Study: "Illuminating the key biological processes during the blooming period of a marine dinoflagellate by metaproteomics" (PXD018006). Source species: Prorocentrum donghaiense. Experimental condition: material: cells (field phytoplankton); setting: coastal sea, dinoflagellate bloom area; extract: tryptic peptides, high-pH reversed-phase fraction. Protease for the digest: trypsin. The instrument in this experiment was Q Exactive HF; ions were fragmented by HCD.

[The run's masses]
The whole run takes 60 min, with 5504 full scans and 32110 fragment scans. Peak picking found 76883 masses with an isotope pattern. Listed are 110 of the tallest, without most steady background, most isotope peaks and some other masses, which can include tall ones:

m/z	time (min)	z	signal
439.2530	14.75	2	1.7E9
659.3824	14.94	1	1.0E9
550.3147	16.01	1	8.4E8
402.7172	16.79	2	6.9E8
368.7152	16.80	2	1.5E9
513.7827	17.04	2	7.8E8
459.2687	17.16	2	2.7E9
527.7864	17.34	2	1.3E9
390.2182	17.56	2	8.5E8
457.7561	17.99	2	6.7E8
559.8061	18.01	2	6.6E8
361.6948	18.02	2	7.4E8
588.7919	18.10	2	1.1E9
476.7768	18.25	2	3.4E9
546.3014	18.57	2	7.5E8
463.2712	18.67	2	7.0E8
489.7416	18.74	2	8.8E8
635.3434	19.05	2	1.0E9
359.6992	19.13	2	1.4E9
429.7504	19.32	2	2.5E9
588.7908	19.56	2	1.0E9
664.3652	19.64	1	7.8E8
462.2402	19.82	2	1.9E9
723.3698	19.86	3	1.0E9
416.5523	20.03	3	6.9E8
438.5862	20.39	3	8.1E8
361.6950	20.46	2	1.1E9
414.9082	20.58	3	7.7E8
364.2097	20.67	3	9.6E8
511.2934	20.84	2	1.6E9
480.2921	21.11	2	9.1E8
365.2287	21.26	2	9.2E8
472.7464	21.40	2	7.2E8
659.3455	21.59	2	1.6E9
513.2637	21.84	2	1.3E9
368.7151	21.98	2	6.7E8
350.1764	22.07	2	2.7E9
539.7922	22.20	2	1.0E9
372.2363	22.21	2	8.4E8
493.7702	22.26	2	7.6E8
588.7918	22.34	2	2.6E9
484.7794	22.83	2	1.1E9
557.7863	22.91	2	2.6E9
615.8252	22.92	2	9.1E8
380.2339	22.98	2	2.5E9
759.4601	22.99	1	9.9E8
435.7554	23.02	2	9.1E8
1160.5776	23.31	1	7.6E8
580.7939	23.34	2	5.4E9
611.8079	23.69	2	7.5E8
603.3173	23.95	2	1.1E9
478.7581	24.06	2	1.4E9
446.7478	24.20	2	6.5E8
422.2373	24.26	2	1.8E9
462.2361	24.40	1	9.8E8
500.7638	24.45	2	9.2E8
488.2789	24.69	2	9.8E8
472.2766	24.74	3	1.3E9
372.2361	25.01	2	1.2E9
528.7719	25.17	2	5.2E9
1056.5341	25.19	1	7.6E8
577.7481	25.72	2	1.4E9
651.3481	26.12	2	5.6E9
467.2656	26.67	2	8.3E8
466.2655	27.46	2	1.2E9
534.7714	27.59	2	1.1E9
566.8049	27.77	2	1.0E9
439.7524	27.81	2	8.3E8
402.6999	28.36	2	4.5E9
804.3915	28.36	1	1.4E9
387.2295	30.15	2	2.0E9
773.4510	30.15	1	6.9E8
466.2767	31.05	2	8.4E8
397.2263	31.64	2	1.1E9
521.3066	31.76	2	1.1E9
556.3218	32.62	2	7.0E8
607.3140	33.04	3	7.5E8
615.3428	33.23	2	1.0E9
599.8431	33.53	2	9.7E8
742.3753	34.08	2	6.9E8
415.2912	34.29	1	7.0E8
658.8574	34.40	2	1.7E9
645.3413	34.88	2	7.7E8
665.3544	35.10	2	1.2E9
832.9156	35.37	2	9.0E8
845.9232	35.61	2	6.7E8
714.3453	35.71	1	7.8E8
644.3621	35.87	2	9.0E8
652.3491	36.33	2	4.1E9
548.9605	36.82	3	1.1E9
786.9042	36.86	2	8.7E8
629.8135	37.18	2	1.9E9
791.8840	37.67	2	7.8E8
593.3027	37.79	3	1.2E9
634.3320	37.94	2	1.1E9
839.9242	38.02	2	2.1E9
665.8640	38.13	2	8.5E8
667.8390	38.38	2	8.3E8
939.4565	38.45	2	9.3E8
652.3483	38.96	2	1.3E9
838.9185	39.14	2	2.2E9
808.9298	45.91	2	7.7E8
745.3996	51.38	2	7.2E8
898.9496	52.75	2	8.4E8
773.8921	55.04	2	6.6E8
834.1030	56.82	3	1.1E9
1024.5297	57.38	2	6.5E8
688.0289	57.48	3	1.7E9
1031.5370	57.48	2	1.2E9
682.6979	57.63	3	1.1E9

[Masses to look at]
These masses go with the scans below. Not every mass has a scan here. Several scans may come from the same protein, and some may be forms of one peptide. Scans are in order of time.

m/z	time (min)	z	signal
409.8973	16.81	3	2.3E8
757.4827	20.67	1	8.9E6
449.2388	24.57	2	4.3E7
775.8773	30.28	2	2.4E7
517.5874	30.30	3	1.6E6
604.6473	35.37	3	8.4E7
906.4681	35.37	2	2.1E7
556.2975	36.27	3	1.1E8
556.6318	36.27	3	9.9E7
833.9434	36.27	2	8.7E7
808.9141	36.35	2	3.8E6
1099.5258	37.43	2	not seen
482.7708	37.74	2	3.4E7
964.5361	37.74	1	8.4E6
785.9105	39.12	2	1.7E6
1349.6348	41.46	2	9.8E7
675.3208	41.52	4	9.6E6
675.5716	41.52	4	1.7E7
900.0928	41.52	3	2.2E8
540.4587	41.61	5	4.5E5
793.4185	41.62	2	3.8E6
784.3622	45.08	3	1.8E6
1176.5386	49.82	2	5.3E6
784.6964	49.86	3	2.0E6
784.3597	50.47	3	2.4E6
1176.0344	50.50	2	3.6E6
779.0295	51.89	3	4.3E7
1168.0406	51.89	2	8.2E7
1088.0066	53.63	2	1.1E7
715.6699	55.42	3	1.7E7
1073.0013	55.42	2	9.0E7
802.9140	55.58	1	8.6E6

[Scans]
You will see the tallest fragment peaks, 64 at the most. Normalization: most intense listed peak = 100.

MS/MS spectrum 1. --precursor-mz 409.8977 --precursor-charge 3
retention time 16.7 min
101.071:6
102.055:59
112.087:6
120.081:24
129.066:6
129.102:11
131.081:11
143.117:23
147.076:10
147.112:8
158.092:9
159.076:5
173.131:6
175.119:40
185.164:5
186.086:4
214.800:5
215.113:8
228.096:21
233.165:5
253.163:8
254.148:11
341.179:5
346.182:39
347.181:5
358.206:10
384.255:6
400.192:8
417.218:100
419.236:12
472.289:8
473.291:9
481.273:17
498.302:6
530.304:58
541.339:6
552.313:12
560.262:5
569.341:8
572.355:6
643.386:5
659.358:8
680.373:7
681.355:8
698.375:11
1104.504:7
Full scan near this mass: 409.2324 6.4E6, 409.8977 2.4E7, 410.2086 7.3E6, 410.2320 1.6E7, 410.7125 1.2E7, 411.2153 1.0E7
Assignments: 175.119 [y1 +R]; 346.182 [y3 +NG]; 417.218 [y4 +A]; 530.304 [y5 +I]; 384.255 [b3 +QK(me)L]; 498.302 [b4 +N]; 569.341 [b5 +A]; 698.375 [b6 +E]; 158.092 [y1-17]; 215.113 [y2-17]; 400.192 [y4-17]; 253.163 [b2-18]; 254.148 [b2-17]; 481.273 [b4-17]; 552.313 [b5-17]; 680.373 [b6-18]; 681.355 [b6-17]; 341.179 [b6-17(2+)]; 101.071 [a1]; 186.086 [NA internal]; 102.055 [imm E]; 112.087 [imm R-17]
Top candidate: QK(me)LNAEIANGR (weak); QK(me)LNAELANGR (weak)
I/L variants: identical fragment masses.

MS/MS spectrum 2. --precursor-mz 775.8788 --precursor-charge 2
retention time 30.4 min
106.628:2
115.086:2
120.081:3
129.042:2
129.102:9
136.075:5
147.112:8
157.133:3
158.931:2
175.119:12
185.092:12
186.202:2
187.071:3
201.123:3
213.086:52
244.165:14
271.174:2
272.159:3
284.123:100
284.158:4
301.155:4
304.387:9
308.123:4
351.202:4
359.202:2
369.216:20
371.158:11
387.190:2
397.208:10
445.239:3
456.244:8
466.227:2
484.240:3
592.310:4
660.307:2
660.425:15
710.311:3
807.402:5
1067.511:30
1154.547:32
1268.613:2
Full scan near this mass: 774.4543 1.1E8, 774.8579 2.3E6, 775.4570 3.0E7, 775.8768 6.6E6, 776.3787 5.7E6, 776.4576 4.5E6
Assignments: 147.112 [y1 +K]; 244.165 [y2 +P]; 445.239 [y4 +SN]; 592.310 [y5 +F]; 807.402 [y7 +SQ]; 1067.511 [y9 +PY]; 1154.547 [y10 +S]; 213.086 [b2 +PD]; 284.123 [b3 +A]; 397.208 [b4 +I]; 484.240 [b5 +S]; 129.102 [y1-18]; 466.227 [b5-18]; 185.092 [a2]; 369.216 [a4]; 456.244 [a5]; 187.071 [DA internal]; 201.123 [IS internal]; 272.159 [AIS internal]; 387.190 [DAIS internal]; 710.311 [PYSQFS internal]; 120.081 [imm F]; 136.075 [imm Y]
Top candidate: PDAISPYSQFSNPK (very strong)

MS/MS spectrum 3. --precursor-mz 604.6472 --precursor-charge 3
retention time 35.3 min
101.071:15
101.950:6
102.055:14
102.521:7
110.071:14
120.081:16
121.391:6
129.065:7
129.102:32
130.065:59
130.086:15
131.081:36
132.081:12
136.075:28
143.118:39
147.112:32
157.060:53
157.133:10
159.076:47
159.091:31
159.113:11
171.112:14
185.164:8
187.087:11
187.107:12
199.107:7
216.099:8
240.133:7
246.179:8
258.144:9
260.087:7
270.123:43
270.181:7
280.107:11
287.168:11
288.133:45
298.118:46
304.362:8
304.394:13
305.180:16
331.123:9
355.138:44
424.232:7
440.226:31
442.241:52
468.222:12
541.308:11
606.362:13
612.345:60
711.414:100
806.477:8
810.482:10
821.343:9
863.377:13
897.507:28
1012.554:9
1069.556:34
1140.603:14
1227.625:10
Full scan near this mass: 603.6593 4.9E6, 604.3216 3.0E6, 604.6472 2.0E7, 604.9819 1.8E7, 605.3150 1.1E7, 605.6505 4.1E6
Assignments: 147.112 [y1 +K]; 305.180 [y3 +GT]; 442.241 [y4 +H]; 541.308 [y5 +V]; 612.345 [y6 +A]; 711.414 [y7 +V]; 810.482 [y8 +V]; 897.507 [y9 +S]; 1012.554 [y10 +D]; 1069.556 [y11 +G]; 1140.603 [y12 +A]; 1227.625 [y13 +S]; 129.102 [y1-18]; 130.086 [y1-17]; 287.168 [y3-18]; 424.232 [y4-18]; 298.118 [b2-18]; 355.138 [b3-18]; 468.222 [b4-18]; 102.055 [a1]; 288.133 [a2]; 101.071 [AG-28 internal]; 129.065 [AG internal]; 131.081 [SA-28 internal]; 143.118 [GL-28 internal]; 159.076 [SA internal]; 159.113 [VS-28 internal]; 171.112 [GL internal]; 187.107 [VS internal]; 216.099 [SAG internal]; 240.133 [VSA-18 internal]; 258.144 [VSA internal]; 260.087 [GDS internal]; 270.181 [GLV internal]; 331.123 [SAGD internal]; 110.071 [imm H]; 159.091 [imm W]
Top candidate: EWGLVSAGDSVVAVHGTK (very strong)

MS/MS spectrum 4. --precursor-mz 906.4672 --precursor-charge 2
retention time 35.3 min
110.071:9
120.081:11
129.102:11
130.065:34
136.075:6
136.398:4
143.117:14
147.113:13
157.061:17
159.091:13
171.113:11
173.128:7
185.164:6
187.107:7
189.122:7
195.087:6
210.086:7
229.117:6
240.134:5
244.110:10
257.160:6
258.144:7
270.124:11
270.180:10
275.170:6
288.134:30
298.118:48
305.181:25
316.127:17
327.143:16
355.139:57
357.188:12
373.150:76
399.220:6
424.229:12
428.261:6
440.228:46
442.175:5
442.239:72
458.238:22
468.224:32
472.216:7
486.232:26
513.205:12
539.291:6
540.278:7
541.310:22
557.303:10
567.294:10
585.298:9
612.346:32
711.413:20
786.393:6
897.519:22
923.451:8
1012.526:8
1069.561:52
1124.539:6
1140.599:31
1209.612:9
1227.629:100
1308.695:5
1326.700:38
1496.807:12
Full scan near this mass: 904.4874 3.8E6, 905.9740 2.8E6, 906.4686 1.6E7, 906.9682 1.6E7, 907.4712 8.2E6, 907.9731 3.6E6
Same neutral mass as scan 3, in a different charge state and at about the same time. Recurring here: scan 3's y4, y5, y6, y7, y9, y11, y12 and y13.
Assignments: 147.113 [y1 +K]; 305.181 [y3 +GT]; 442.239 [y4 +H]; 541.310 [y5 +V]; 612.346 [y6 +A]; 711.413 [y7 +V]; 897.519 [y9 +SV]; 1012.526 [y10 +D]; 1069.561 [y11 +G]; 1140.599 [y12 +A]; 1227.629 [y13 +S]; 1326.700 [y14 +V]; 1496.807 [y16 +GL]; 316.127 [b2 +EW]; 373.150 [b3 +G]; 486.232 [b4 +L]; 585.298 [b5 +V]; 129.102 [y1-18]; 424.229 [y4-18]; 1209.612 [y13-18]; 1308.695 [y14-18]; 298.118 [b2-18]; 355.139 [b3-18]; 468.224 [b4-18]; 567.294 [b5-18]; 288.134 [a2]; 458.238 [a4]; 557.303 [a5]; 143.117 [GL-28 internal]; 171.113 [GL internal]; 187.107 [VS internal]; 195.087 [HG internal]; 240.134 [VSA-18 internal]; 244.110 [WG internal]; 258.144 [VSA internal]; 270.180 [GLV internal]; 357.188 [WGL internal]; 110.071 [imm H]; 159.091 [imm W]
Top candidate: EWGLVSAGDSVVAVHGTK (very strong)

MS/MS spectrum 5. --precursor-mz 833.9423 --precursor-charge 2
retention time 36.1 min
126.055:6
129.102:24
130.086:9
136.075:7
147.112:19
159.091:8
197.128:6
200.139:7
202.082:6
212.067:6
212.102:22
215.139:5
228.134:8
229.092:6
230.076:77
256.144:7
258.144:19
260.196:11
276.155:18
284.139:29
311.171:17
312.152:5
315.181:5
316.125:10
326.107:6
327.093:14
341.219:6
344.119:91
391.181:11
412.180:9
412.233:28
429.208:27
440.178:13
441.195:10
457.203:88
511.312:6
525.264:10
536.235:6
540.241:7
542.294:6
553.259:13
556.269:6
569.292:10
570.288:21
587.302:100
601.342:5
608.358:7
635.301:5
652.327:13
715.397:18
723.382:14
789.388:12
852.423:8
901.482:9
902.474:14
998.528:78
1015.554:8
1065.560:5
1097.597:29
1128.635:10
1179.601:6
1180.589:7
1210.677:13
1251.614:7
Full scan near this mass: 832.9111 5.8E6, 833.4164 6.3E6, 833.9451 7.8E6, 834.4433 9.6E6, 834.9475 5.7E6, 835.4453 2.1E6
Assignments: 147.112 [y1 +K]; 276.155 [y2 +E]; 391.181 [y3 +D]; 587.302 [y5 +PV]; 715.397 [y6 +K]; 901.482 [y7 +W]; 998.528 [y8 +P]; 1097.597 [y9 +V]; 1210.677 [y10 +I]; 230.076 [b2 +DN]; 344.119 [b3 +N]; 457.203 [b4 +L]; 570.288 [b5 +I]; 129.102 [y1-18]; 130.086 [y1-17]; 258.144 [y2-18]; 569.292 [y5-18]; 212.067 [b2-18]; 326.107 [b3-18]; 327.093 [b3-17]; 440.178 [b4-17]; 553.259 [b5-17]; 652.327 [b6-17]; 202.082 [a2]; 316.125 [a3]; 429.208 [a4]; 542.294 [a5]; 197.128 [VP internal]; 200.139 [NL-28 internal]; 228.134 [NL internal]; 229.092 [NN internal]; 256.144 [PW-28 internal]; 284.139 [PW internal]; 312.152 [PVD internal]; 315.181 [WK internal]; 341.219 [NLI internal]; 412.233 [PWK internal]; 441.195 [PVDE internal]; 608.358 [PWKPV internal]; 723.382 [PWKPVD internal]; 159.091 [imm W]
Top candidate: DNNLIVPWKPVDEK (very strong)

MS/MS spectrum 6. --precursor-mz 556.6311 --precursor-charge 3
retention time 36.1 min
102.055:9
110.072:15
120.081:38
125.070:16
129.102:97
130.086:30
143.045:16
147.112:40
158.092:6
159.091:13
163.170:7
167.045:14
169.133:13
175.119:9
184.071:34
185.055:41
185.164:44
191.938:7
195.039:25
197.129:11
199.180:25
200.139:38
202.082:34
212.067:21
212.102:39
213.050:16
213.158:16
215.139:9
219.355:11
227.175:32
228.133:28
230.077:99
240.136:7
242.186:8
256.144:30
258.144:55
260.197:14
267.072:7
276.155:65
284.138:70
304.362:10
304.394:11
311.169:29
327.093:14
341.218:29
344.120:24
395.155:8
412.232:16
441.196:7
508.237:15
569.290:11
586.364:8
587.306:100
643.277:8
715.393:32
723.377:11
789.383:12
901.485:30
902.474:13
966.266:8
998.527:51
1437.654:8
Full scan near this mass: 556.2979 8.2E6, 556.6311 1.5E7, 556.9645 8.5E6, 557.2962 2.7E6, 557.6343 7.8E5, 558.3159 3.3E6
Assignments: 147.112 [y1 +K]; 276.155 [y2 +E]; 587.306 [y5 +PVD]; 715.393 [y6 +K]; 901.485 [y7 +W]; 998.527 [y8 +P]; 230.077 [b2 +DN]; 344.120 [b3 +N]; 129.102 [y1-18]; 130.086 [y1-17]; 258.144 [y2-18]; 569.290 [y5-18]; 212.067 [b2-18]; 213.050 [b2-17]; 327.093 [b3-17]; 202.082 [a2]; 169.133 [VP-28 internal]; 185.164 [IV-28 internal]; 197.129 [VP internal]; 199.180 [LI-28 internal]; 200.139 [NL-28 internal]; 213.158 [IV internal]; 227.175 [LI internal]; 228.133 [NL internal]; 256.144 [PW-28 internal]; 284.138 [PW internal]; 341.218 [NLI internal]; 412.232 [PWK internal]; 441.196 [PVDE internal]; 723.377 [PWKPVD internal]; 102.055 [imm E]; 159.091 [imm W]
Top candidate: DNNLIVPWKPVDEK selected as M+1 (very strong)

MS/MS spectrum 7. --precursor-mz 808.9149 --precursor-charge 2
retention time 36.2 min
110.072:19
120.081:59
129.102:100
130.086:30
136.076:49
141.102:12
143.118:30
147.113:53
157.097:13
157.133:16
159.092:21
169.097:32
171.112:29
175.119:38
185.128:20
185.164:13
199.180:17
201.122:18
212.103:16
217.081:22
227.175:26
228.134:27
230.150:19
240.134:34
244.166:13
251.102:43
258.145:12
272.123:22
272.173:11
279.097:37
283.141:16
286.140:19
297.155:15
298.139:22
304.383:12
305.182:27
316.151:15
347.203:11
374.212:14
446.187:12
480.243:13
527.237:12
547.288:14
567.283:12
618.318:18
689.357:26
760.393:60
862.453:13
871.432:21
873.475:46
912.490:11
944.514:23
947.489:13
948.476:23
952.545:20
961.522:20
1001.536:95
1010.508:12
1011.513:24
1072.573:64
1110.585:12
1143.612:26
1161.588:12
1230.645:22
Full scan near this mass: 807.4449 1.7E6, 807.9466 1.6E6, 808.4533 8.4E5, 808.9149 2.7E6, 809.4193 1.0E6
Assignments: no assignments
Top candidate: none found

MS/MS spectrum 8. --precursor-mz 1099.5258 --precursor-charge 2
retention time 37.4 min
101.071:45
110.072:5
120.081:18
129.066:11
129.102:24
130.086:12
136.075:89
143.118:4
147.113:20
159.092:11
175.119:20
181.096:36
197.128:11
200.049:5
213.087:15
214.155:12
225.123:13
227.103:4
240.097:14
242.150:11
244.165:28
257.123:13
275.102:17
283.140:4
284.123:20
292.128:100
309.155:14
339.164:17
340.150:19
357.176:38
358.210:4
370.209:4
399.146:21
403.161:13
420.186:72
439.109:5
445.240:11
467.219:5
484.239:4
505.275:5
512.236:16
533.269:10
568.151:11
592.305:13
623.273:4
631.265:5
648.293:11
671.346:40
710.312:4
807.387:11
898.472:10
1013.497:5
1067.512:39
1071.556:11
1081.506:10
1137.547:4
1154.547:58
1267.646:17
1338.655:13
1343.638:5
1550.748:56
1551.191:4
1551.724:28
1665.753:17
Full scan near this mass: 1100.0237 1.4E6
Against scan 2, this peptide measures about 647.29 Da heavier. Recurring here: that scan's y1, y2, y4, y5, y7, y9 and y10.
Assignments: 147.113 [y1 +K]; 244.165 [y2 +P]; 358.210 [y3 +N]; 445.240 [y4 +S]; 592.305 [y5 +F]; 807.387 [y7 +SQ]; 1067.512 [y9 +PY]; 1154.547 [y10 +S]; 1267.646 [y11 +I]; 1338.655 [y12 +A]; 1550.748 [y14 +PD]; 1665.753 [y15 +D]; 292.128 [b2 +YQ]; 420.186 [b3 +Q]; 533.269 [b4 +I]; 648.293 [b5 +D]; 129.102 [y1-18]; 130.086 [y1-17]; 275.102 [b2-17]; 403.161 [b3-17]; 631.265 [b5-17]; 505.275 [a4]; 213.087 [DP internal]; 214.155 [QI-28 internal]; 242.150 [QI internal]; 257.123 [QQ internal]; 284.123 [PDA internal]; 357.176 [QID internal]; 370.209 [QQI internal]; 484.239 [PDAIS internal]; 710.312 [PYSQFS internal]; 101.071 [imm Q]; 120.081 [imm F]; 136.075 [imm Y]
Top candidate: YQQIDPDAISPYSQFSNPK (very strong)

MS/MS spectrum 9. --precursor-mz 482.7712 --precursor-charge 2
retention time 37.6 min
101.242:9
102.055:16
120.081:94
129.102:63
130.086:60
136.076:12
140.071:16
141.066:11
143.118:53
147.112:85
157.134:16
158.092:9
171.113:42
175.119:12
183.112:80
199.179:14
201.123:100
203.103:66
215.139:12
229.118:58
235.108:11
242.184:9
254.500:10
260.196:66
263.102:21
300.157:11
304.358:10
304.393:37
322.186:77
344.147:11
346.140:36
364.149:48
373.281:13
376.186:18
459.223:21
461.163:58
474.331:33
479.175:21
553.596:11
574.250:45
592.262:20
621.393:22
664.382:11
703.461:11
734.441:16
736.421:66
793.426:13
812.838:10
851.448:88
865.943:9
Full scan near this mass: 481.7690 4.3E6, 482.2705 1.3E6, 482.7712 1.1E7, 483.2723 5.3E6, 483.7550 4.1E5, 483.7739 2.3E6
Assignments: 147.112 [y1 +K]; 260.196 [y2 +L]; 373.281 [y3 +L]; 474.331 [y4 +T]; 621.393 [y5 +F]; 736.421 [y6 +D]; 851.448 [y7 +D]; 229.118 [b2 +LD]; 344.147 [b3 +D]; 592.262 [b5 +FT]; 129.102 [y1-18]; 130.086 [y1-17]; 242.184 [y2-18]; 574.250 [b5-18]; 201.123 [a2]; 215.139 [TL internal]; 235.108 [DF-28 internal]; 263.102 [DF internal]; 346.140 [DFT-18 internal]; 364.149 [DFT internal]; 479.175 [DDFT internal]; 120.081 [imm F]
Top candidate: LDDFTLLK (very strong)

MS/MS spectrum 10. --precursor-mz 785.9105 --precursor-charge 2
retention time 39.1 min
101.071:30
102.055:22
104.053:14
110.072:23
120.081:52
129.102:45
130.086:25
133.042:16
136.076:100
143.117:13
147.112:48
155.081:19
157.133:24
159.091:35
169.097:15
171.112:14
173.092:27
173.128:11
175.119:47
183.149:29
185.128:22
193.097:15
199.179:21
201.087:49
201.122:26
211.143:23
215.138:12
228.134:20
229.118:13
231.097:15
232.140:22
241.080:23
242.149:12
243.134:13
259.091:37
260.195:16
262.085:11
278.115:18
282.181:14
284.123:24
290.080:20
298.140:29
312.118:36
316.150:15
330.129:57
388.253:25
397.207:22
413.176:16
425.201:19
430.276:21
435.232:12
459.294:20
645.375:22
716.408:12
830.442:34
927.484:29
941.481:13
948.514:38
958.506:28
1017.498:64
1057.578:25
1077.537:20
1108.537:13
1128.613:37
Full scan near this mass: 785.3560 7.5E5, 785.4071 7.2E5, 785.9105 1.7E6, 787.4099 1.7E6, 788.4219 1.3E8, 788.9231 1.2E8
Assignments: 147.112 [y1 +K]; 260.195 [y2 +I]; 388.253 [y4 +GA]; 459.294 [y5 +A]; 645.375 [y6 +W]; 716.408 [y7 +A]; 830.442 [y8 +N]; 958.506 [y9 +Q]; 1057.578 [y10 +V]; 1128.613 [y11 +A]; 259.091 [b2 +ED(me)]; 330.129 [b3 +A]; 129.102 [y1-18]; 130.086 [y1-17]; 941.481 [y9-17]; 241.080 [b2-18]; 312.118 [b3-18]; 425.201 [b4-18]; 102.055 [a1]; 231.097 [a2]; 242.149 [GAI internal]; 101.071 [imm Q]; 159.091 [imm W]
Top candidate: ED(me)AIAVQNAWAGAIK (weak); E(me)DAIAVQNAWAGAIK (weak)
The fragments leave the site open.

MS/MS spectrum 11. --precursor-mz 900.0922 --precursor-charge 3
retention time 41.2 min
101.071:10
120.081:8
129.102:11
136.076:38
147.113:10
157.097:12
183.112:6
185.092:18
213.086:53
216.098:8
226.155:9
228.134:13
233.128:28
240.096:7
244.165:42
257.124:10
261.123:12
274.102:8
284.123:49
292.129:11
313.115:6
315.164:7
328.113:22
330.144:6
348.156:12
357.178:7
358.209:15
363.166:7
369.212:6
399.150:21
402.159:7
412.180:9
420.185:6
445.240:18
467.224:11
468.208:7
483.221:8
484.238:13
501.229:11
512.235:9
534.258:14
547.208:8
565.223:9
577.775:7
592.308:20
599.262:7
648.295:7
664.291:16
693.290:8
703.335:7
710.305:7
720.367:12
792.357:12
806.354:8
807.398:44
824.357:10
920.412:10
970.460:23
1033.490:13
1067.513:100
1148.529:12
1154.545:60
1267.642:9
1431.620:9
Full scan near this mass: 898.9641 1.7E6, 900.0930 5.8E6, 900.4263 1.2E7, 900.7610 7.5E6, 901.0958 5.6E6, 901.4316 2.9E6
Against scan 8, this peptide measures about 500.22 Da heavier. Shared peaks include scan 8's y2, y3, y4, y5, y7, y9, y10 and y11. Shifted by that mass: that scan's b2 to 792.357 (b8 here), b3 to 920.412 (b9 here), b4 to 1033.490 (b10 here), b5 to 1148.529 (b11 here).
Assignments: 147.113 [y1 +K]; 244.165 [y2 +P]; 358.209 [y3 +N]; 445.240 [y4 +S]; 592.308 [y5 +F]; 720.367 [y6 +Q]; 807.398 [y7 +S]; 970.460 [y8 +Y]; 1067.513 [y9 +P]; 534.258 [y9(2+)]; 1154.545 [y10 +S]; 577.775 [y10(2+)]; 1267.642 [y11 +I]; 228.134 [b3 +GAV]; 315.164 [b4 +S]; 501.229 [b6 +DA]; 664.291 [b7 +Y]; 792.357 [b8 +Q]; 920.412 [b9 +Q]; 1033.490 [b10 +I]; 1148.529 [b11 +D]; 1431.620 [b14 +PDA]; 129.102 [y1-18]; 226.155 [y2-18]; 703.335 [y6-17]; 412.180 [b5-18]; 483.221 [b6-18]; 101.071 [a2]; 157.097 [SP-28 internal]; 185.092 [SP internal]; 213.086 [DP internal]; 216.098 [SQ internal]; 233.128 [PY-28 internal]; 257.124 [QQ internal]; 261.123 [PY internal]; 274.102 [SDA internal]; 284.123 [PDA internal]; 292.129 [YQ internal]; 328.113 [DPD internal]; 330.144 [SPY-18 internal]; 348.156 [SPY internal]; 357.178 [QID internal]; 363.166 [AYQ internal]; 369.212 [AISP internal]; 399.150 [DPDA internal]; 420.185 [YQQ internal]; 484.238 [PDAIS internal]; 120.081 [imm F]; 136.076 [imm Y]
Top candidate: GAVSDAYQQIDPDAISPYSQFSNPK (very strong)

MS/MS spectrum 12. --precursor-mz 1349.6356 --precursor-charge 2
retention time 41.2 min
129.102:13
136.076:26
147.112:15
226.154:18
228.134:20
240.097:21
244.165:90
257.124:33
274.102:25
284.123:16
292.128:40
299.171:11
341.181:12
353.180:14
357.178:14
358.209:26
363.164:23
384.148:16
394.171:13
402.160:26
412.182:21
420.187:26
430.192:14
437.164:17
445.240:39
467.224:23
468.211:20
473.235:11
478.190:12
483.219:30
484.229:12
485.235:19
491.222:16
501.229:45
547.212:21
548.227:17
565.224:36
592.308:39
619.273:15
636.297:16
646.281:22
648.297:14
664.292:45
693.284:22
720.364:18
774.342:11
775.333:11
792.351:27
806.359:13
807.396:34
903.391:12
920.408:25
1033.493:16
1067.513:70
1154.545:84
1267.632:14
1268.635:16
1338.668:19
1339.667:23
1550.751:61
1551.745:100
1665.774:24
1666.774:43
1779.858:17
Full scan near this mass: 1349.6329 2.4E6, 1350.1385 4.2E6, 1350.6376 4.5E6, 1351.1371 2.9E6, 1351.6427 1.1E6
The same neutral mass as scan 11, at another charge and at about the same time. Shared peaks include scan 11's y3, y4, y5, y6, y7, y9, y10 and y11.
Assignments: 147.112 [y1 +K]; 244.165 [y2 +P]; 358.209 [y3 +N]; 445.240 [y4 +S]; 592.308 [y5 +F]; 720.364 [y6 +Q]; 807.396 [y7 +S]; 1067.513 [y9 +PY]; 1154.545 [y10 +S]; 1267.632 [y11 +I]; 1338.668 [y12 +A]; 1550.751 [y14 +PD]; 1665.774 [y15 +D]; 228.134 [b3 +GAV]; 430.192 [b5 +SD]; 501.229 [b6 +A]; 664.292 [b7 +Y]; 792.351 [b8 +Q]; 920.408 [b9 +Q]; 1033.493 [b10 +I]; 129.102 [y1-18]; 226.154 [y2-18]; 341.181 [y3-17]; 412.182 [b5-18]; 483.219 [b6-18]; 646.281 [b7-18]; 774.342 [b8-18]; 903.391 [b9-17]; 473.235 [a6]; 636.297 [a7]; 257.124 [QQ internal]; 274.102 [SDA internal]; 284.123 [PDA internal]; 292.128 [YQ internal]; 357.178 [QID internal]; 363.164 [AYQ internal]; 420.187 [YQQ internal]; 437.164 [SDAY internal]; 478.190 [DAYQ internal]; 485.235 [QQID internal]; 491.222 [AYQQ internal]; 136.076 [imm Y]; 1268.635 [y11 iso1]; 1339.667 [y12 iso1]; 1551.745 [y14 iso1]; 1666.774 [y15 iso1]
Top candidate: GAVSDAYQQIDPDAISPYSQFSNPK (very strong)

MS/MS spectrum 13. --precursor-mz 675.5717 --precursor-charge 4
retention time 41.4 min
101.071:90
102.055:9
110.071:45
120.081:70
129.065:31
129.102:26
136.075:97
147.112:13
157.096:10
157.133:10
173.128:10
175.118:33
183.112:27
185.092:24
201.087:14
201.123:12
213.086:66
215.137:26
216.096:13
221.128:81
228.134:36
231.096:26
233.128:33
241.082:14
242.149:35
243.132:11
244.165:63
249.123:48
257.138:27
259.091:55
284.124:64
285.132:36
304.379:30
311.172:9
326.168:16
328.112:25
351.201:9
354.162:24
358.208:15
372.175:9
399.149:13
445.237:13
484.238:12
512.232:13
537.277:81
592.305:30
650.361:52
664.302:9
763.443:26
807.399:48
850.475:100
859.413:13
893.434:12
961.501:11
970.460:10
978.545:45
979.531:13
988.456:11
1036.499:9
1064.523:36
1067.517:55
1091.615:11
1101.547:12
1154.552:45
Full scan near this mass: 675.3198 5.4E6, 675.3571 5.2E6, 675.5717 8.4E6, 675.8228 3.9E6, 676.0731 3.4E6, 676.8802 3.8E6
Assignments: 147.112 [y1 +K]; 244.165 [y2 +P]; 358.208 [y3 +N]; 445.237 [y4 +S]; 592.305 [y5 +F]; 807.399 [y7 +SQ]; 970.460 [y8 +Y]; 1067.517 [y9 +P]; 1154.552 [y10 +S]; 129.065 [b2 +GA]; 228.134 [b3 +V]; 129.102 [y1-18]; 101.071 [a2]; 284.124 [PDA internal]; 326.168 [IDP internal]; 328.112 [DPD internal]; 399.149 [DPDA internal]; 484.238 [PDAIS internal]; 120.081 [imm F]; 136.075 [imm Y]
Top candidate: GAVSDAYQQIDPDAISPYSQFSNPK selected as M+1 (very strong)

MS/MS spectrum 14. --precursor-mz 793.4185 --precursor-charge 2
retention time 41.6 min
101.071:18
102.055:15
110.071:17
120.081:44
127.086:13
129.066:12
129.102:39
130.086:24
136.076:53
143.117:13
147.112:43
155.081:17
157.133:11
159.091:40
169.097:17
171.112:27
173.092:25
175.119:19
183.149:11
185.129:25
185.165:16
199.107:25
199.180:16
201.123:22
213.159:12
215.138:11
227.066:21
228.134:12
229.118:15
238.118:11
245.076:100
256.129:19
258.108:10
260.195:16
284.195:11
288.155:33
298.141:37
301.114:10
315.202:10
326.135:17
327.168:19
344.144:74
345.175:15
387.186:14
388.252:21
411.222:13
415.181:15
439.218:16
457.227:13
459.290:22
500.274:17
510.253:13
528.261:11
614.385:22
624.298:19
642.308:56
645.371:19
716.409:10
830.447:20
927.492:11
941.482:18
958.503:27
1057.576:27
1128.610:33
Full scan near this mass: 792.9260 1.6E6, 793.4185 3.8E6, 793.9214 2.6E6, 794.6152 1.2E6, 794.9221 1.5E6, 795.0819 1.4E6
Assignments: 147.112 [y1 +K]; 260.195 [y2 +I]; 388.252 [y4 +GA]; 459.290 [y5 +A]; 645.371 [y6 +W]; 716.409 [y7 +A]; 830.447 [y8 +N]; 958.503 [y9 +Q]; 1057.576 [y10 +V]; 1128.610 [y11 +A]; 245.076 [b2 +ED]; 344.144 [b3 +V]; 457.227 [b4 +I]; 528.261 [b5 +A]; 129.102 [y1-18]; 130.086 [y1-17]; 941.482 [y9-17]; 227.066 [b2-18]; 326.135 [b3-18]; 439.218 [b4-18]; 510.253 [b5-18]; 102.055 [a1]; 129.066 [AG internal]; 143.117 [AV-28 internal]; 157.133 [IA-28 internal]; 171.112 [AV internal]; 185.129 [IA internal]; 185.165 [VI-28 internal]; 213.159 [VI internal]; 228.134 [VQ internal]; 284.195 [VIA internal]; 101.071 [imm Q]; 159.091 [imm W]
Top candidate: EDVIAVQNAWAGAIK selected as M+1 (very strong)

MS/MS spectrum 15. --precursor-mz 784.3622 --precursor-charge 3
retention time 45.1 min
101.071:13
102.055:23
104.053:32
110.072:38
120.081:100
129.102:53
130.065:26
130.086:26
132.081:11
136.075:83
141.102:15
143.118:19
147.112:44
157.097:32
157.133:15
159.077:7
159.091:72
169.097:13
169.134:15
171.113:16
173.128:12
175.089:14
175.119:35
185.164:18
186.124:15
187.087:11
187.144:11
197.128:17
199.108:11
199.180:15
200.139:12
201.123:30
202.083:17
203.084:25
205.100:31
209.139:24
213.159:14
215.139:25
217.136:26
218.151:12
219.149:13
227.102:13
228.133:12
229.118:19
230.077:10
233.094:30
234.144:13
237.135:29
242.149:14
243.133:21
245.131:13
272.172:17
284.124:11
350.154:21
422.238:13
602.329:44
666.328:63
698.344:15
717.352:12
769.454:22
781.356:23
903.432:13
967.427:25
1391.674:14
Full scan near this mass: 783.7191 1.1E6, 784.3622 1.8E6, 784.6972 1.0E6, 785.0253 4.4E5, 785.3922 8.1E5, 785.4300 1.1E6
Assignments: 147.112 [y1 +K]; 218.151 [y2 +A]; 422.238 [y4 +GF]; 666.328 [y6 +PM(ox)]; 781.356 [y7 +D]; 967.427 [y8 +W]; 233.094 [b2 +TM]; 129.102 [y1-18]; 130.086 [y1-17]; 200.139 [y2-18]; 201.123 [y2-17]; 602.329 [y6-64]; 717.352 [y7-64]; 903.432 [y8-64]; 205.100 [a2]; 228.133 [VGA internal]; 284.124 [GPE internal]; 102.055 [imm E]; 104.053 [imm M]; 120.081 [imm F]; 159.091 [imm W]
Top candidate: TMVGAGPEINDGEIWDPM(ox)GFAK (strong)

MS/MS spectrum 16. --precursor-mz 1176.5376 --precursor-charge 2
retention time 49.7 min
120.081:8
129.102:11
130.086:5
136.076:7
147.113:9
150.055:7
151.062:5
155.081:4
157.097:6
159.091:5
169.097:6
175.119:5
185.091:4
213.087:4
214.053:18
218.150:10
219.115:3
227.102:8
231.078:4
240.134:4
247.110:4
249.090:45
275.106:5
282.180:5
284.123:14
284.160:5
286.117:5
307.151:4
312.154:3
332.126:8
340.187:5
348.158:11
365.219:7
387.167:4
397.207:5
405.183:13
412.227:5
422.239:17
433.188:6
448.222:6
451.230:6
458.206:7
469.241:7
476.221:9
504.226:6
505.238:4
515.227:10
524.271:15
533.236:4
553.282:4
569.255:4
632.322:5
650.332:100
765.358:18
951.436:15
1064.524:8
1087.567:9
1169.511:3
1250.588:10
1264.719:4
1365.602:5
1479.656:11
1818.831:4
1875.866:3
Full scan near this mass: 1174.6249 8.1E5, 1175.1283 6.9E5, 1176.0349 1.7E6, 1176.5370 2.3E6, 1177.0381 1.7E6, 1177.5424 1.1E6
Assignments: 147.113 [y1 +K]; 218.150 [y2 +A]; 365.219 [y3 +F]; 422.239 [y4 +G]; 553.282 [y5 +M]; 650.332 [y6 +P]; 765.358 [y7 +D]; 951.436 [y8 +W]; 1064.524 [y9 +I]; 1250.588 [y11 +GE]; 1365.602 [y12 +D]; 1479.656 [y13 +N]; 1818.831 [y16 +PEI]; 1875.866 [y17 +G]; 249.090 [b2 +TM(ox)]; 348.158 [b3 +V]; 405.183 [b4 +G]; 476.221 [b5 +A]; 533.236 [b6 +G]; 129.102 [y1-18]; 130.086 [y1-17]; 185.091 [b2-64]; 231.078 [b2-18]; 284.160 [b3-64]; 387.167 [b4-18]; 458.206 [b5-18]; 469.241 [b6-64]; 515.227 [b6-18]; 448.222 [a5]; 155.081 [GP internal]; 157.097 [VG internal]; 213.087 [DP internal]; 219.115 [FA internal]; 227.102 [PE internal]; 247.110 [M(ox)V internal]; 284.123 [GPE internal]; 340.187 [PEI internal]; 397.207 [GPEI internal]; 433.188 [PMGF internal]; 504.226 [PMGFA internal]; 569.255 [PEIND internal]; 120.081 [imm F]; 159.091 [imm W]
Top candidate: TM(ox)VGAGPEINDGEIWDPMGFAK selected as M+1 (very strong)

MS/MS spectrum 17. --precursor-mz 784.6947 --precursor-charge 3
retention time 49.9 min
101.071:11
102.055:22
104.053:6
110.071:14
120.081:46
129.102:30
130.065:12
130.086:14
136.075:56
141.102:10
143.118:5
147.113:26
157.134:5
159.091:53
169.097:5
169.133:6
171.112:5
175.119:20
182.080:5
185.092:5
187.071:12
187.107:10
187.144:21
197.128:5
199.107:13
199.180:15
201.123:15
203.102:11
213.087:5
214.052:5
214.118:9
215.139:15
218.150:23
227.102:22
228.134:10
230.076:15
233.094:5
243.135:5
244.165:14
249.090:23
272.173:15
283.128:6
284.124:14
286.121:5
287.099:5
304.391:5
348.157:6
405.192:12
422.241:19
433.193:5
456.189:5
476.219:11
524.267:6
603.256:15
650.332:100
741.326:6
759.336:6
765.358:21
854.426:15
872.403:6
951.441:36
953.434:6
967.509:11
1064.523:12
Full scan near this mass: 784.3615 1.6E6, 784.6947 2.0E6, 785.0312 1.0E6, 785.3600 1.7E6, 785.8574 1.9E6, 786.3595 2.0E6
Assignments: 147.113 [y1 +K]; 218.150 [y2 +A]; 422.241 [y4 +GF]; 650.332 [y6 +PM]; 765.358 [y7 +D]; 951.441 [y8 +W]; 1064.523 [y9 +I]; 249.090 [b2 +TM(ox)]; 348.157 [b3 +V]; 476.219 [b5 +GA]; 759.336 [b8 +GPE]; 129.102 [y1-18]; 130.086 [y1-17]; 201.123 [y2-17]; 185.092 [b2-64]; 741.326 [b8-18]; 187.071 [GE internal]; 199.107 [PE-28 internal]; 213.087 [DP internal]; 215.139 [EI-28 internal]; 227.102 [PE internal]; 228.134 [IN internal]; 230.076 [ND internal]; 243.135 [EI internal]; 284.124 [GPE internal]; 286.121 [PMG internal]; 287.099 [NDG internal]; 433.193 [PMGF internal]; 102.055 [imm E]; 104.053 [imm M]; 120.081 [imm F]; 159.091 [imm W]
Top candidate: TM(ox)VGAGPEINDGEIWDPMGFAK selected as M+1 (strong)

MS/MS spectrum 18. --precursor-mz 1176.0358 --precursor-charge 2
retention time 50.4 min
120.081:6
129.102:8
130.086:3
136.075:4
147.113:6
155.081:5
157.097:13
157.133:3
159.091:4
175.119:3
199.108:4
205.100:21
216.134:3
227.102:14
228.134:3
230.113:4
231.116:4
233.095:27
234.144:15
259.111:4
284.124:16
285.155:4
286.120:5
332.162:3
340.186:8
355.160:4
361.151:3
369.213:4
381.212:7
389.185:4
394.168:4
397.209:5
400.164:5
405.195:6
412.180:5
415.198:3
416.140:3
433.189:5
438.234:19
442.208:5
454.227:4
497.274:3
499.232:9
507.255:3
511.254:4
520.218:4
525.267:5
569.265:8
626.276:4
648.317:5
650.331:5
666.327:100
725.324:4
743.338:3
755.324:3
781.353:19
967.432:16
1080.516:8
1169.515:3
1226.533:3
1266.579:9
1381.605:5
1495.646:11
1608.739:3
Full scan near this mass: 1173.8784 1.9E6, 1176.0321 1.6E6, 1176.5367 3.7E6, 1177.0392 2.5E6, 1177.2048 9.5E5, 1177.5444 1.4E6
Same neutral mass as scan 15, at another charge, but 5 min later. The peaks in common include scan 15's b2, y1, y6, y7 and y8.
Assignments: 147.113 [y1 +K]; 666.327 [y6]; 781.353 [y7 +D]; 967.432 [y8 +W]; 1080.516 [y9 +I]; 1266.579 [y11 +GE]; 1381.605 [y12 +D]; 1495.646 [y13 +N]; 1608.739 [y14 +I]; 233.095 [b2 +TM]; 332.162 [b3 +V]; 389.185 [b4 +G]; 743.338 [b8]; 129.102 [y1-18]; 130.086 [y1-17]; 442.208 [b5-18]; 499.232 [b6-18]; 725.324 [b8-18]; 205.100 [a2]; 155.081 [GP internal]; 157.097 [VG internal]; 199.108 [PE-28 internal]; 227.102 [PE internal]; 228.134 [IN internal]; 231.116 [MV internal]; 284.124 [GPE internal]; 285.155 [VGAG internal]; 340.186 [PEI internal]; 355.160 [AGPE internal]; 397.209 [GPEI internal]; 415.198 [IWD internal]; 416.140 [NDGE internal]; 454.227 [PEIN internal]; 520.218 [PM(ox)GFA internal]; 626.276 [PEINDG internal]; 120.081 [imm F]; 159.091 [imm W]
Top candidate: TMVGAGPEINDGEIWDPM(ox)GFAK (very strong)

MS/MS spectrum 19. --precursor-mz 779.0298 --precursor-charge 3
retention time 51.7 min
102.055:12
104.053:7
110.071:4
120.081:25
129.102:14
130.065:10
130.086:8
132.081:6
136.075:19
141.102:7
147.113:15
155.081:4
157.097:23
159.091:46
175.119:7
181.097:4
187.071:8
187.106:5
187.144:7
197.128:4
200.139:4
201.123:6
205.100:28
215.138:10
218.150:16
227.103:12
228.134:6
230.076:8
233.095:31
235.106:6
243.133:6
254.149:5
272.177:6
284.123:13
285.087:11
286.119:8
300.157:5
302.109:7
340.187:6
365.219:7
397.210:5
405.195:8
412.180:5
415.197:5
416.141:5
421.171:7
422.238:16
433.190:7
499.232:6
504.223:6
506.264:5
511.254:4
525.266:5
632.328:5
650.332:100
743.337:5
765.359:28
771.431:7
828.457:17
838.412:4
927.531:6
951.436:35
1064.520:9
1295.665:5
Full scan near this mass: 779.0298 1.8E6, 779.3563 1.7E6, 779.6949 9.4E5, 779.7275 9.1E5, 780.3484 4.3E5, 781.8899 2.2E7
Against scan 18, this peptide measures about 15.99 Da lighter. Recurring here: that scan's b2, b8 and y1. Moved by the same mass: that scan's y6 to 650.332, y7 to 765.359, y8 to 951.436, y9 to 1064.520.
Assignments: 147.113 [y1 +K]; 218.150 [y2 +A]; 365.219 [y3 +F]; 422.238 [y4 +G]; 650.332 [y6 +PM]; 765.359 [y7 +D]; 951.436 [y8 +W]; 1064.520 [y9 +I]; 233.095 [b2 +TM]; 743.337 [b8]; 129.102 [y1-18]; 130.086 [y1-17]; 200.139 [y2-18]; 201.123 [y2-17]; 499.232 [b6-18]; 838.412 [b9-18]; 205.100 [a2]; 155.081 [GP internal]; 157.097 [VG internal]; 187.071 [GE internal]; 215.138 [EI-28 internal]; 227.103 [PE internal]; 228.134 [IN internal]; 230.076 [ND internal]; 243.133 [EI internal]; 284.123 [GPE internal]; 286.119 [PMG internal]; 300.157 [GEI internal]; 340.187 [PEI internal]; 397.210 [GPEI internal]; 415.197 [IWD internal]; 416.141 [NDGE internal]; 433.190 [PMGF internal]; 504.223 [PMGFA internal]; 102.055 [imm E]; 104.053 [imm M]; 120.081 [imm F]; 159.091 [imm W]
Top candidate: TMVGAGPEINDGEIWDPMGFAK (strong)

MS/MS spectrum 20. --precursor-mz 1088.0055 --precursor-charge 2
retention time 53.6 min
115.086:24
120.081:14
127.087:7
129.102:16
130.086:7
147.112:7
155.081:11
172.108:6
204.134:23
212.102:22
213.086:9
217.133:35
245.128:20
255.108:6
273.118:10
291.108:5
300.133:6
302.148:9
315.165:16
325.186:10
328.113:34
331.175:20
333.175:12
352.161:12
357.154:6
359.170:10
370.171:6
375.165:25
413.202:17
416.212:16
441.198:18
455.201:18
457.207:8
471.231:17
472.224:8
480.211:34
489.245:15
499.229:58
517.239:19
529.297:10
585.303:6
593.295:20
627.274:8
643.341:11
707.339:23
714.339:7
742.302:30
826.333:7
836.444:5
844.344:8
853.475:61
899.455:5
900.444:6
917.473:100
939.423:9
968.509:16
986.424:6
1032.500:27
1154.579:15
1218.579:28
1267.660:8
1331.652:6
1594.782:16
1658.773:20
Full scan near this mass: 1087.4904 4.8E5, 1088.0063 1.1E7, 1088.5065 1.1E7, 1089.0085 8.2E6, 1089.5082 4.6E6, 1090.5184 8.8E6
Assignments: no assignments
Top candidate: no peptide assigned

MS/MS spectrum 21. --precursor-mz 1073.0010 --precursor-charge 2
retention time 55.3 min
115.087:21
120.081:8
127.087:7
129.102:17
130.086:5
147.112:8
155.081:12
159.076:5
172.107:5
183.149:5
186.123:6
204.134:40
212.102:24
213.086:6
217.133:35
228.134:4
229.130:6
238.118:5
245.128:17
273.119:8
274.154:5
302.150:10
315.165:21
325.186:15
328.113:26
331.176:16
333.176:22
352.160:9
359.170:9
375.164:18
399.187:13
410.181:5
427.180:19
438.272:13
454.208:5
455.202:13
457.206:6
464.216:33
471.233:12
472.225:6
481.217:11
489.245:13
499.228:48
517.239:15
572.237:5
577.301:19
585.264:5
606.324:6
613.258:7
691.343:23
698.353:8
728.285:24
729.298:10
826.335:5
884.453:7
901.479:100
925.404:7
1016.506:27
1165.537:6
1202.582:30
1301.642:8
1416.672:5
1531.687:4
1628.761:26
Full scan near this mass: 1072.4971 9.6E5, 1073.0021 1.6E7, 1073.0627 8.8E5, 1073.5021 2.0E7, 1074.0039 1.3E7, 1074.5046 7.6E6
Assignments: 147.112 [y1 +K]; 204.134 [y2 +G]; 333.176 [y3 +E]; 464.216 [y4 +M]; 577.301 [y5 +L]; 691.343 [y6 +N]; 901.479 [y8 +PL]; 1016.506 [y9 +D]; 1202.582 [y10 +W]; 1301.642 [y11 +V]; 1416.672 [y12 +D]; 1628.761 [y14 +PD]; 159.076 [b2 +GT]; 273.119 [b4 +GG]; 517.239 [b6 +PF]; 129.102 [y1-18]; 130.086 [y1-17]; 186.123 [y2-18]; 315.165 [y3-18]; 884.453 [y8-17]; 352.160 [b5-18]; 499.228 [b6-18]; 826.335 [b9-18]; 925.404 [b10-18]; 489.245 [a6]; 127.087 [GP-28 internal]; 155.081 [GP internal]; 212.102 [GGP internal]; 213.086 [PD internal]; 217.133 [PF-28 internal]; 228.134 [LN internal]; 245.128 [PF internal]; 302.150 [GPF internal]; 325.186 [PLN internal]; 328.113 [PDD internal]; 359.170 [GGPF internal]; 427.180 [PDDV internal]; 438.272 [PLNL internal]; 457.206 [PFPD internal]; 572.237 [PFPDD internal]; 613.258 [PDDVW internal]; 698.353 [PLNLME internal]; 728.285 [PDDVWD internal]; 120.081 [imm F]
Top candidate: GTGGPFPDDVWDPLNLMEGK (very strong)

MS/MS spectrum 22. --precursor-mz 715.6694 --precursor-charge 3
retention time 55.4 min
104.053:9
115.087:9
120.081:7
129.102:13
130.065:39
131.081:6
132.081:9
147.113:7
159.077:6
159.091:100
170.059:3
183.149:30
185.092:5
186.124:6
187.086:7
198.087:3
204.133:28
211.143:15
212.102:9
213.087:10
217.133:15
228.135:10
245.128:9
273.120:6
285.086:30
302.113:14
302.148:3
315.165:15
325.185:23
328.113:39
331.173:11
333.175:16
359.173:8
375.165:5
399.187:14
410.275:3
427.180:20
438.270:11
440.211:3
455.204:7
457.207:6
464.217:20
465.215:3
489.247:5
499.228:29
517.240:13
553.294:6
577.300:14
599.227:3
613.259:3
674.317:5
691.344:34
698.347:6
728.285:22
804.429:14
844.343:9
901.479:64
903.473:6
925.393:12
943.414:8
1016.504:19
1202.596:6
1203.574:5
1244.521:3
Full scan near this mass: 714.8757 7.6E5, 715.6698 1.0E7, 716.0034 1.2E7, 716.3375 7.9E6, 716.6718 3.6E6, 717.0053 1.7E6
Same neutral mass as scan 21, in a different charge state and at about the same time. The peaks in common include that scan's y2, y3, y4, y5, y6, y8, y9 and y10.
Assignments: 147.113 [y1 +K]; 204.133 [y2 +G]; 333.175 [y3 +E]; 464.217 [y4 +M]; 577.300 [y5 +L]; 691.344 [y6 +N]; 804.429 [y7 +L]; 901.479 [y8 +P]; 1016.504 [y9 +D]; 1202.596 [y10 +W]; 159.077 [b2 +GT]; 273.120 [b4 +GG]; 517.240 [b6 +PF]; 844.343 [b9 +PDD]; 943.414 [b10 +V]; 1244.521 [b12 +WD]; 129.102 [y1-18]; 186.124 [y2-18]; 315.165 [y3-18]; 674.317 [y6-17]; 198.087 [b3-18]; 499.228 [b6-18]; 925.393 [b10-18]; 131.081 [a2]; 489.247 [a6]; 183.149 [PL-28 internal]; 185.092 [PD-28 internal]; 211.143 [PL internal]; 212.102 [GGP internal]; 213.087 [PD internal]; 217.133 [PF-28 internal]; 228.135 [LN internal]; 245.128 [PF internal]; 302.113 [WD internal]; 302.148 [GPF internal]; 325.185 [PLN internal]; 328.113 [PDD internal]; 359.173 [NLM internal]; 427.180 [PDDV internal]; 438.270 [PLNL internal]; 440.211 [DPLN internal]; 457.207 [PFPD internal]; 613.259 [PDDVW internal]; 728.285 [PDDVWD internal]; 104.053 [imm M]; 120.081 [imm F]; 159.091 [imm W]
Top candidate: GTGGPFPDDVWDPLNLMEGK (very strong)

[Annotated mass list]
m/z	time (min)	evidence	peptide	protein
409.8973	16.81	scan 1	QK(me)LNAEIANGR (I or L uncertain)	Uncharacterized protein (A0ABN9XSB6)
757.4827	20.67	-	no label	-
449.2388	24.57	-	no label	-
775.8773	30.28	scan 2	PDAISPYSQFSNPK	Uncharacterized protein (A0ABN9T535)
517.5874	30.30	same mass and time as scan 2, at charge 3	PDAISPYSQFSNPK	Uncharacterized protein (A0ABN9T535)
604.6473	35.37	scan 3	EWGLVSAGDSVVAVHGTK	Pyruvate kinase (A0ABN9YET0)
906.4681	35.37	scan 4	EWGLVSAGDSVVAVHGTK	Pyruvate kinase (A0ABN9YET0)
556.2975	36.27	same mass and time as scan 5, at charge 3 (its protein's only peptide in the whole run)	DNNLIVPWKPVDEK	Uncharacterized protein (A0ABN9S6G0) (rests on one peptide)
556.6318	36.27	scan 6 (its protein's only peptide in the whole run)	DNNLIVPWKPVDEK selected as M+1	Uncharacterized protein (A0ABN9S6G0) (rests on one peptide)
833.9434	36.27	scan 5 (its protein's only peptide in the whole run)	DNNLIVPWKPVDEK	Uncharacterized protein (A0ABN9S6G0) (rests on one peptide)
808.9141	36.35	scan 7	no label	-
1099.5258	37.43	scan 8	YQQIDPDAISPYSQFSNPK	Uncharacterized protein (A0ABN9T535)
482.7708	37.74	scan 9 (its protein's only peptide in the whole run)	LDDFTLLK	Protein kinase domain-containing protein (A0ABN9Y2Q4) (rests on one peptide)
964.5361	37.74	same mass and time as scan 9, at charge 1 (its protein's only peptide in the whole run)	LDDFTLLK	Protein kinase domain-containing protein (A0ABN9Y2Q4) (rests on one peptide)
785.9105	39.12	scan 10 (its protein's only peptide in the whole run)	ED(me)AIAVQNAWAGAIK (site uncertain)	Uncharacterized protein (A0ABN9WY38) (rests on one peptide)
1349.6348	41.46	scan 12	GAVSDAYQQIDPDAISPYSQFSNPK	Uncharacterized protein (A0ABN9T535)
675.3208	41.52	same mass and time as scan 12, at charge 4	GAVSDAYQQIDPDAISPYSQFSNPK	Uncharacterized protein (A0ABN9T535)
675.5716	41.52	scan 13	GAVSDAYQQIDPDAISPYSQFSNPK selected as M+1	Uncharacterized protein (A0ABN9T535)
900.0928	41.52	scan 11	GAVSDAYQQIDPDAISPYSQFSNPK	Uncharacterized protein (A0ABN9T535)
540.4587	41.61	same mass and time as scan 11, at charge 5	GAVSDAYQQIDPDAISPYSQFSNPK	Uncharacterized protein (A0ABN9T535)
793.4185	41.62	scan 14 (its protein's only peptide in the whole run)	EDVIAVQNAWAGAIK selected as M+1	Uncharacterized protein (A0ABN9WY38) (rests on one peptide)
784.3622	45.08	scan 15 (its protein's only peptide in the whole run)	TMVGAGPEINDGEIWDPM(ox)GFAK	Uncharacterized protein (A0ABN9R597) (rests on one peptide)
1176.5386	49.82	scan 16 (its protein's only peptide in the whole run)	TM(ox)VGAGPEINDGEIWDPMGFAK selected as M+1	Uncharacterized protein (A0ABN9R597) (rests on one peptide)
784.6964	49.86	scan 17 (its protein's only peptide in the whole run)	TM(ox)VGAGPEINDGEIWDPMGFAK selected as M+1	Uncharacterized protein (A0ABN9R597) (rests on one peptide)
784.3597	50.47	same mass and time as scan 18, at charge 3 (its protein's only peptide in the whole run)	TMVGAGPEINDGEIWDPM(ox)GFAK	Uncharacterized protein (A0ABN9R597) (rests on one peptide)
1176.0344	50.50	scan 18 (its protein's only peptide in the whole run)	TMVGAGPEINDGEIWDPM(ox)GFAK	Uncharacterized protein (A0ABN9R597) (rests on one peptide)
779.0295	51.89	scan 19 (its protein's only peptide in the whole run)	TMVGAGPEINDGEIWDPMGFAK	Uncharacterized protein (A0ABN9R597) (rests on one peptide)
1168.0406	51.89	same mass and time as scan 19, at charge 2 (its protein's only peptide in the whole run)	TMVGAGPEINDGEIWDPMGFAK	Uncharacterized protein (A0ABN9R597) (rests on one peptide)
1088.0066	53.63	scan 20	no label	-
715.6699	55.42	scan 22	GTGGPFPDDVWDPLNLMEGK	Uncharacterized protein (A0ABN9XSB6)
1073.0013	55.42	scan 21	GTGGPFPDDVWDPLNLMEGK	Uncharacterized protein (A0ABN9XSB6)
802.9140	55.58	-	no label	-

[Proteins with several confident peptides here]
- Scans 1, 21 and 22: 2 peptides of Uncharacterized protein (PCOR1329_LOCUS78435, A0ABN9XSB6, Prorocentrum cordatum). These scans cover residues 201-211 and 296-315 of its 506 residues.
- Scans 2, 8, 11, 12 and 13: 3 peptides of Uncharacterized protein (PCOR1329_LOCUS35658, A0ABN9T535, Prorocentrum cordatum). These scans cover residues 71-95 of its 218 residues.
- Scans 10 and 14: 2 peptides of Uncharacterized protein (PCOR1329_LOCUS71676, A0ABN9WY38, Prorocentrum cordatum). These scans cover residues 35-49 and 563-577 of its 857 residues.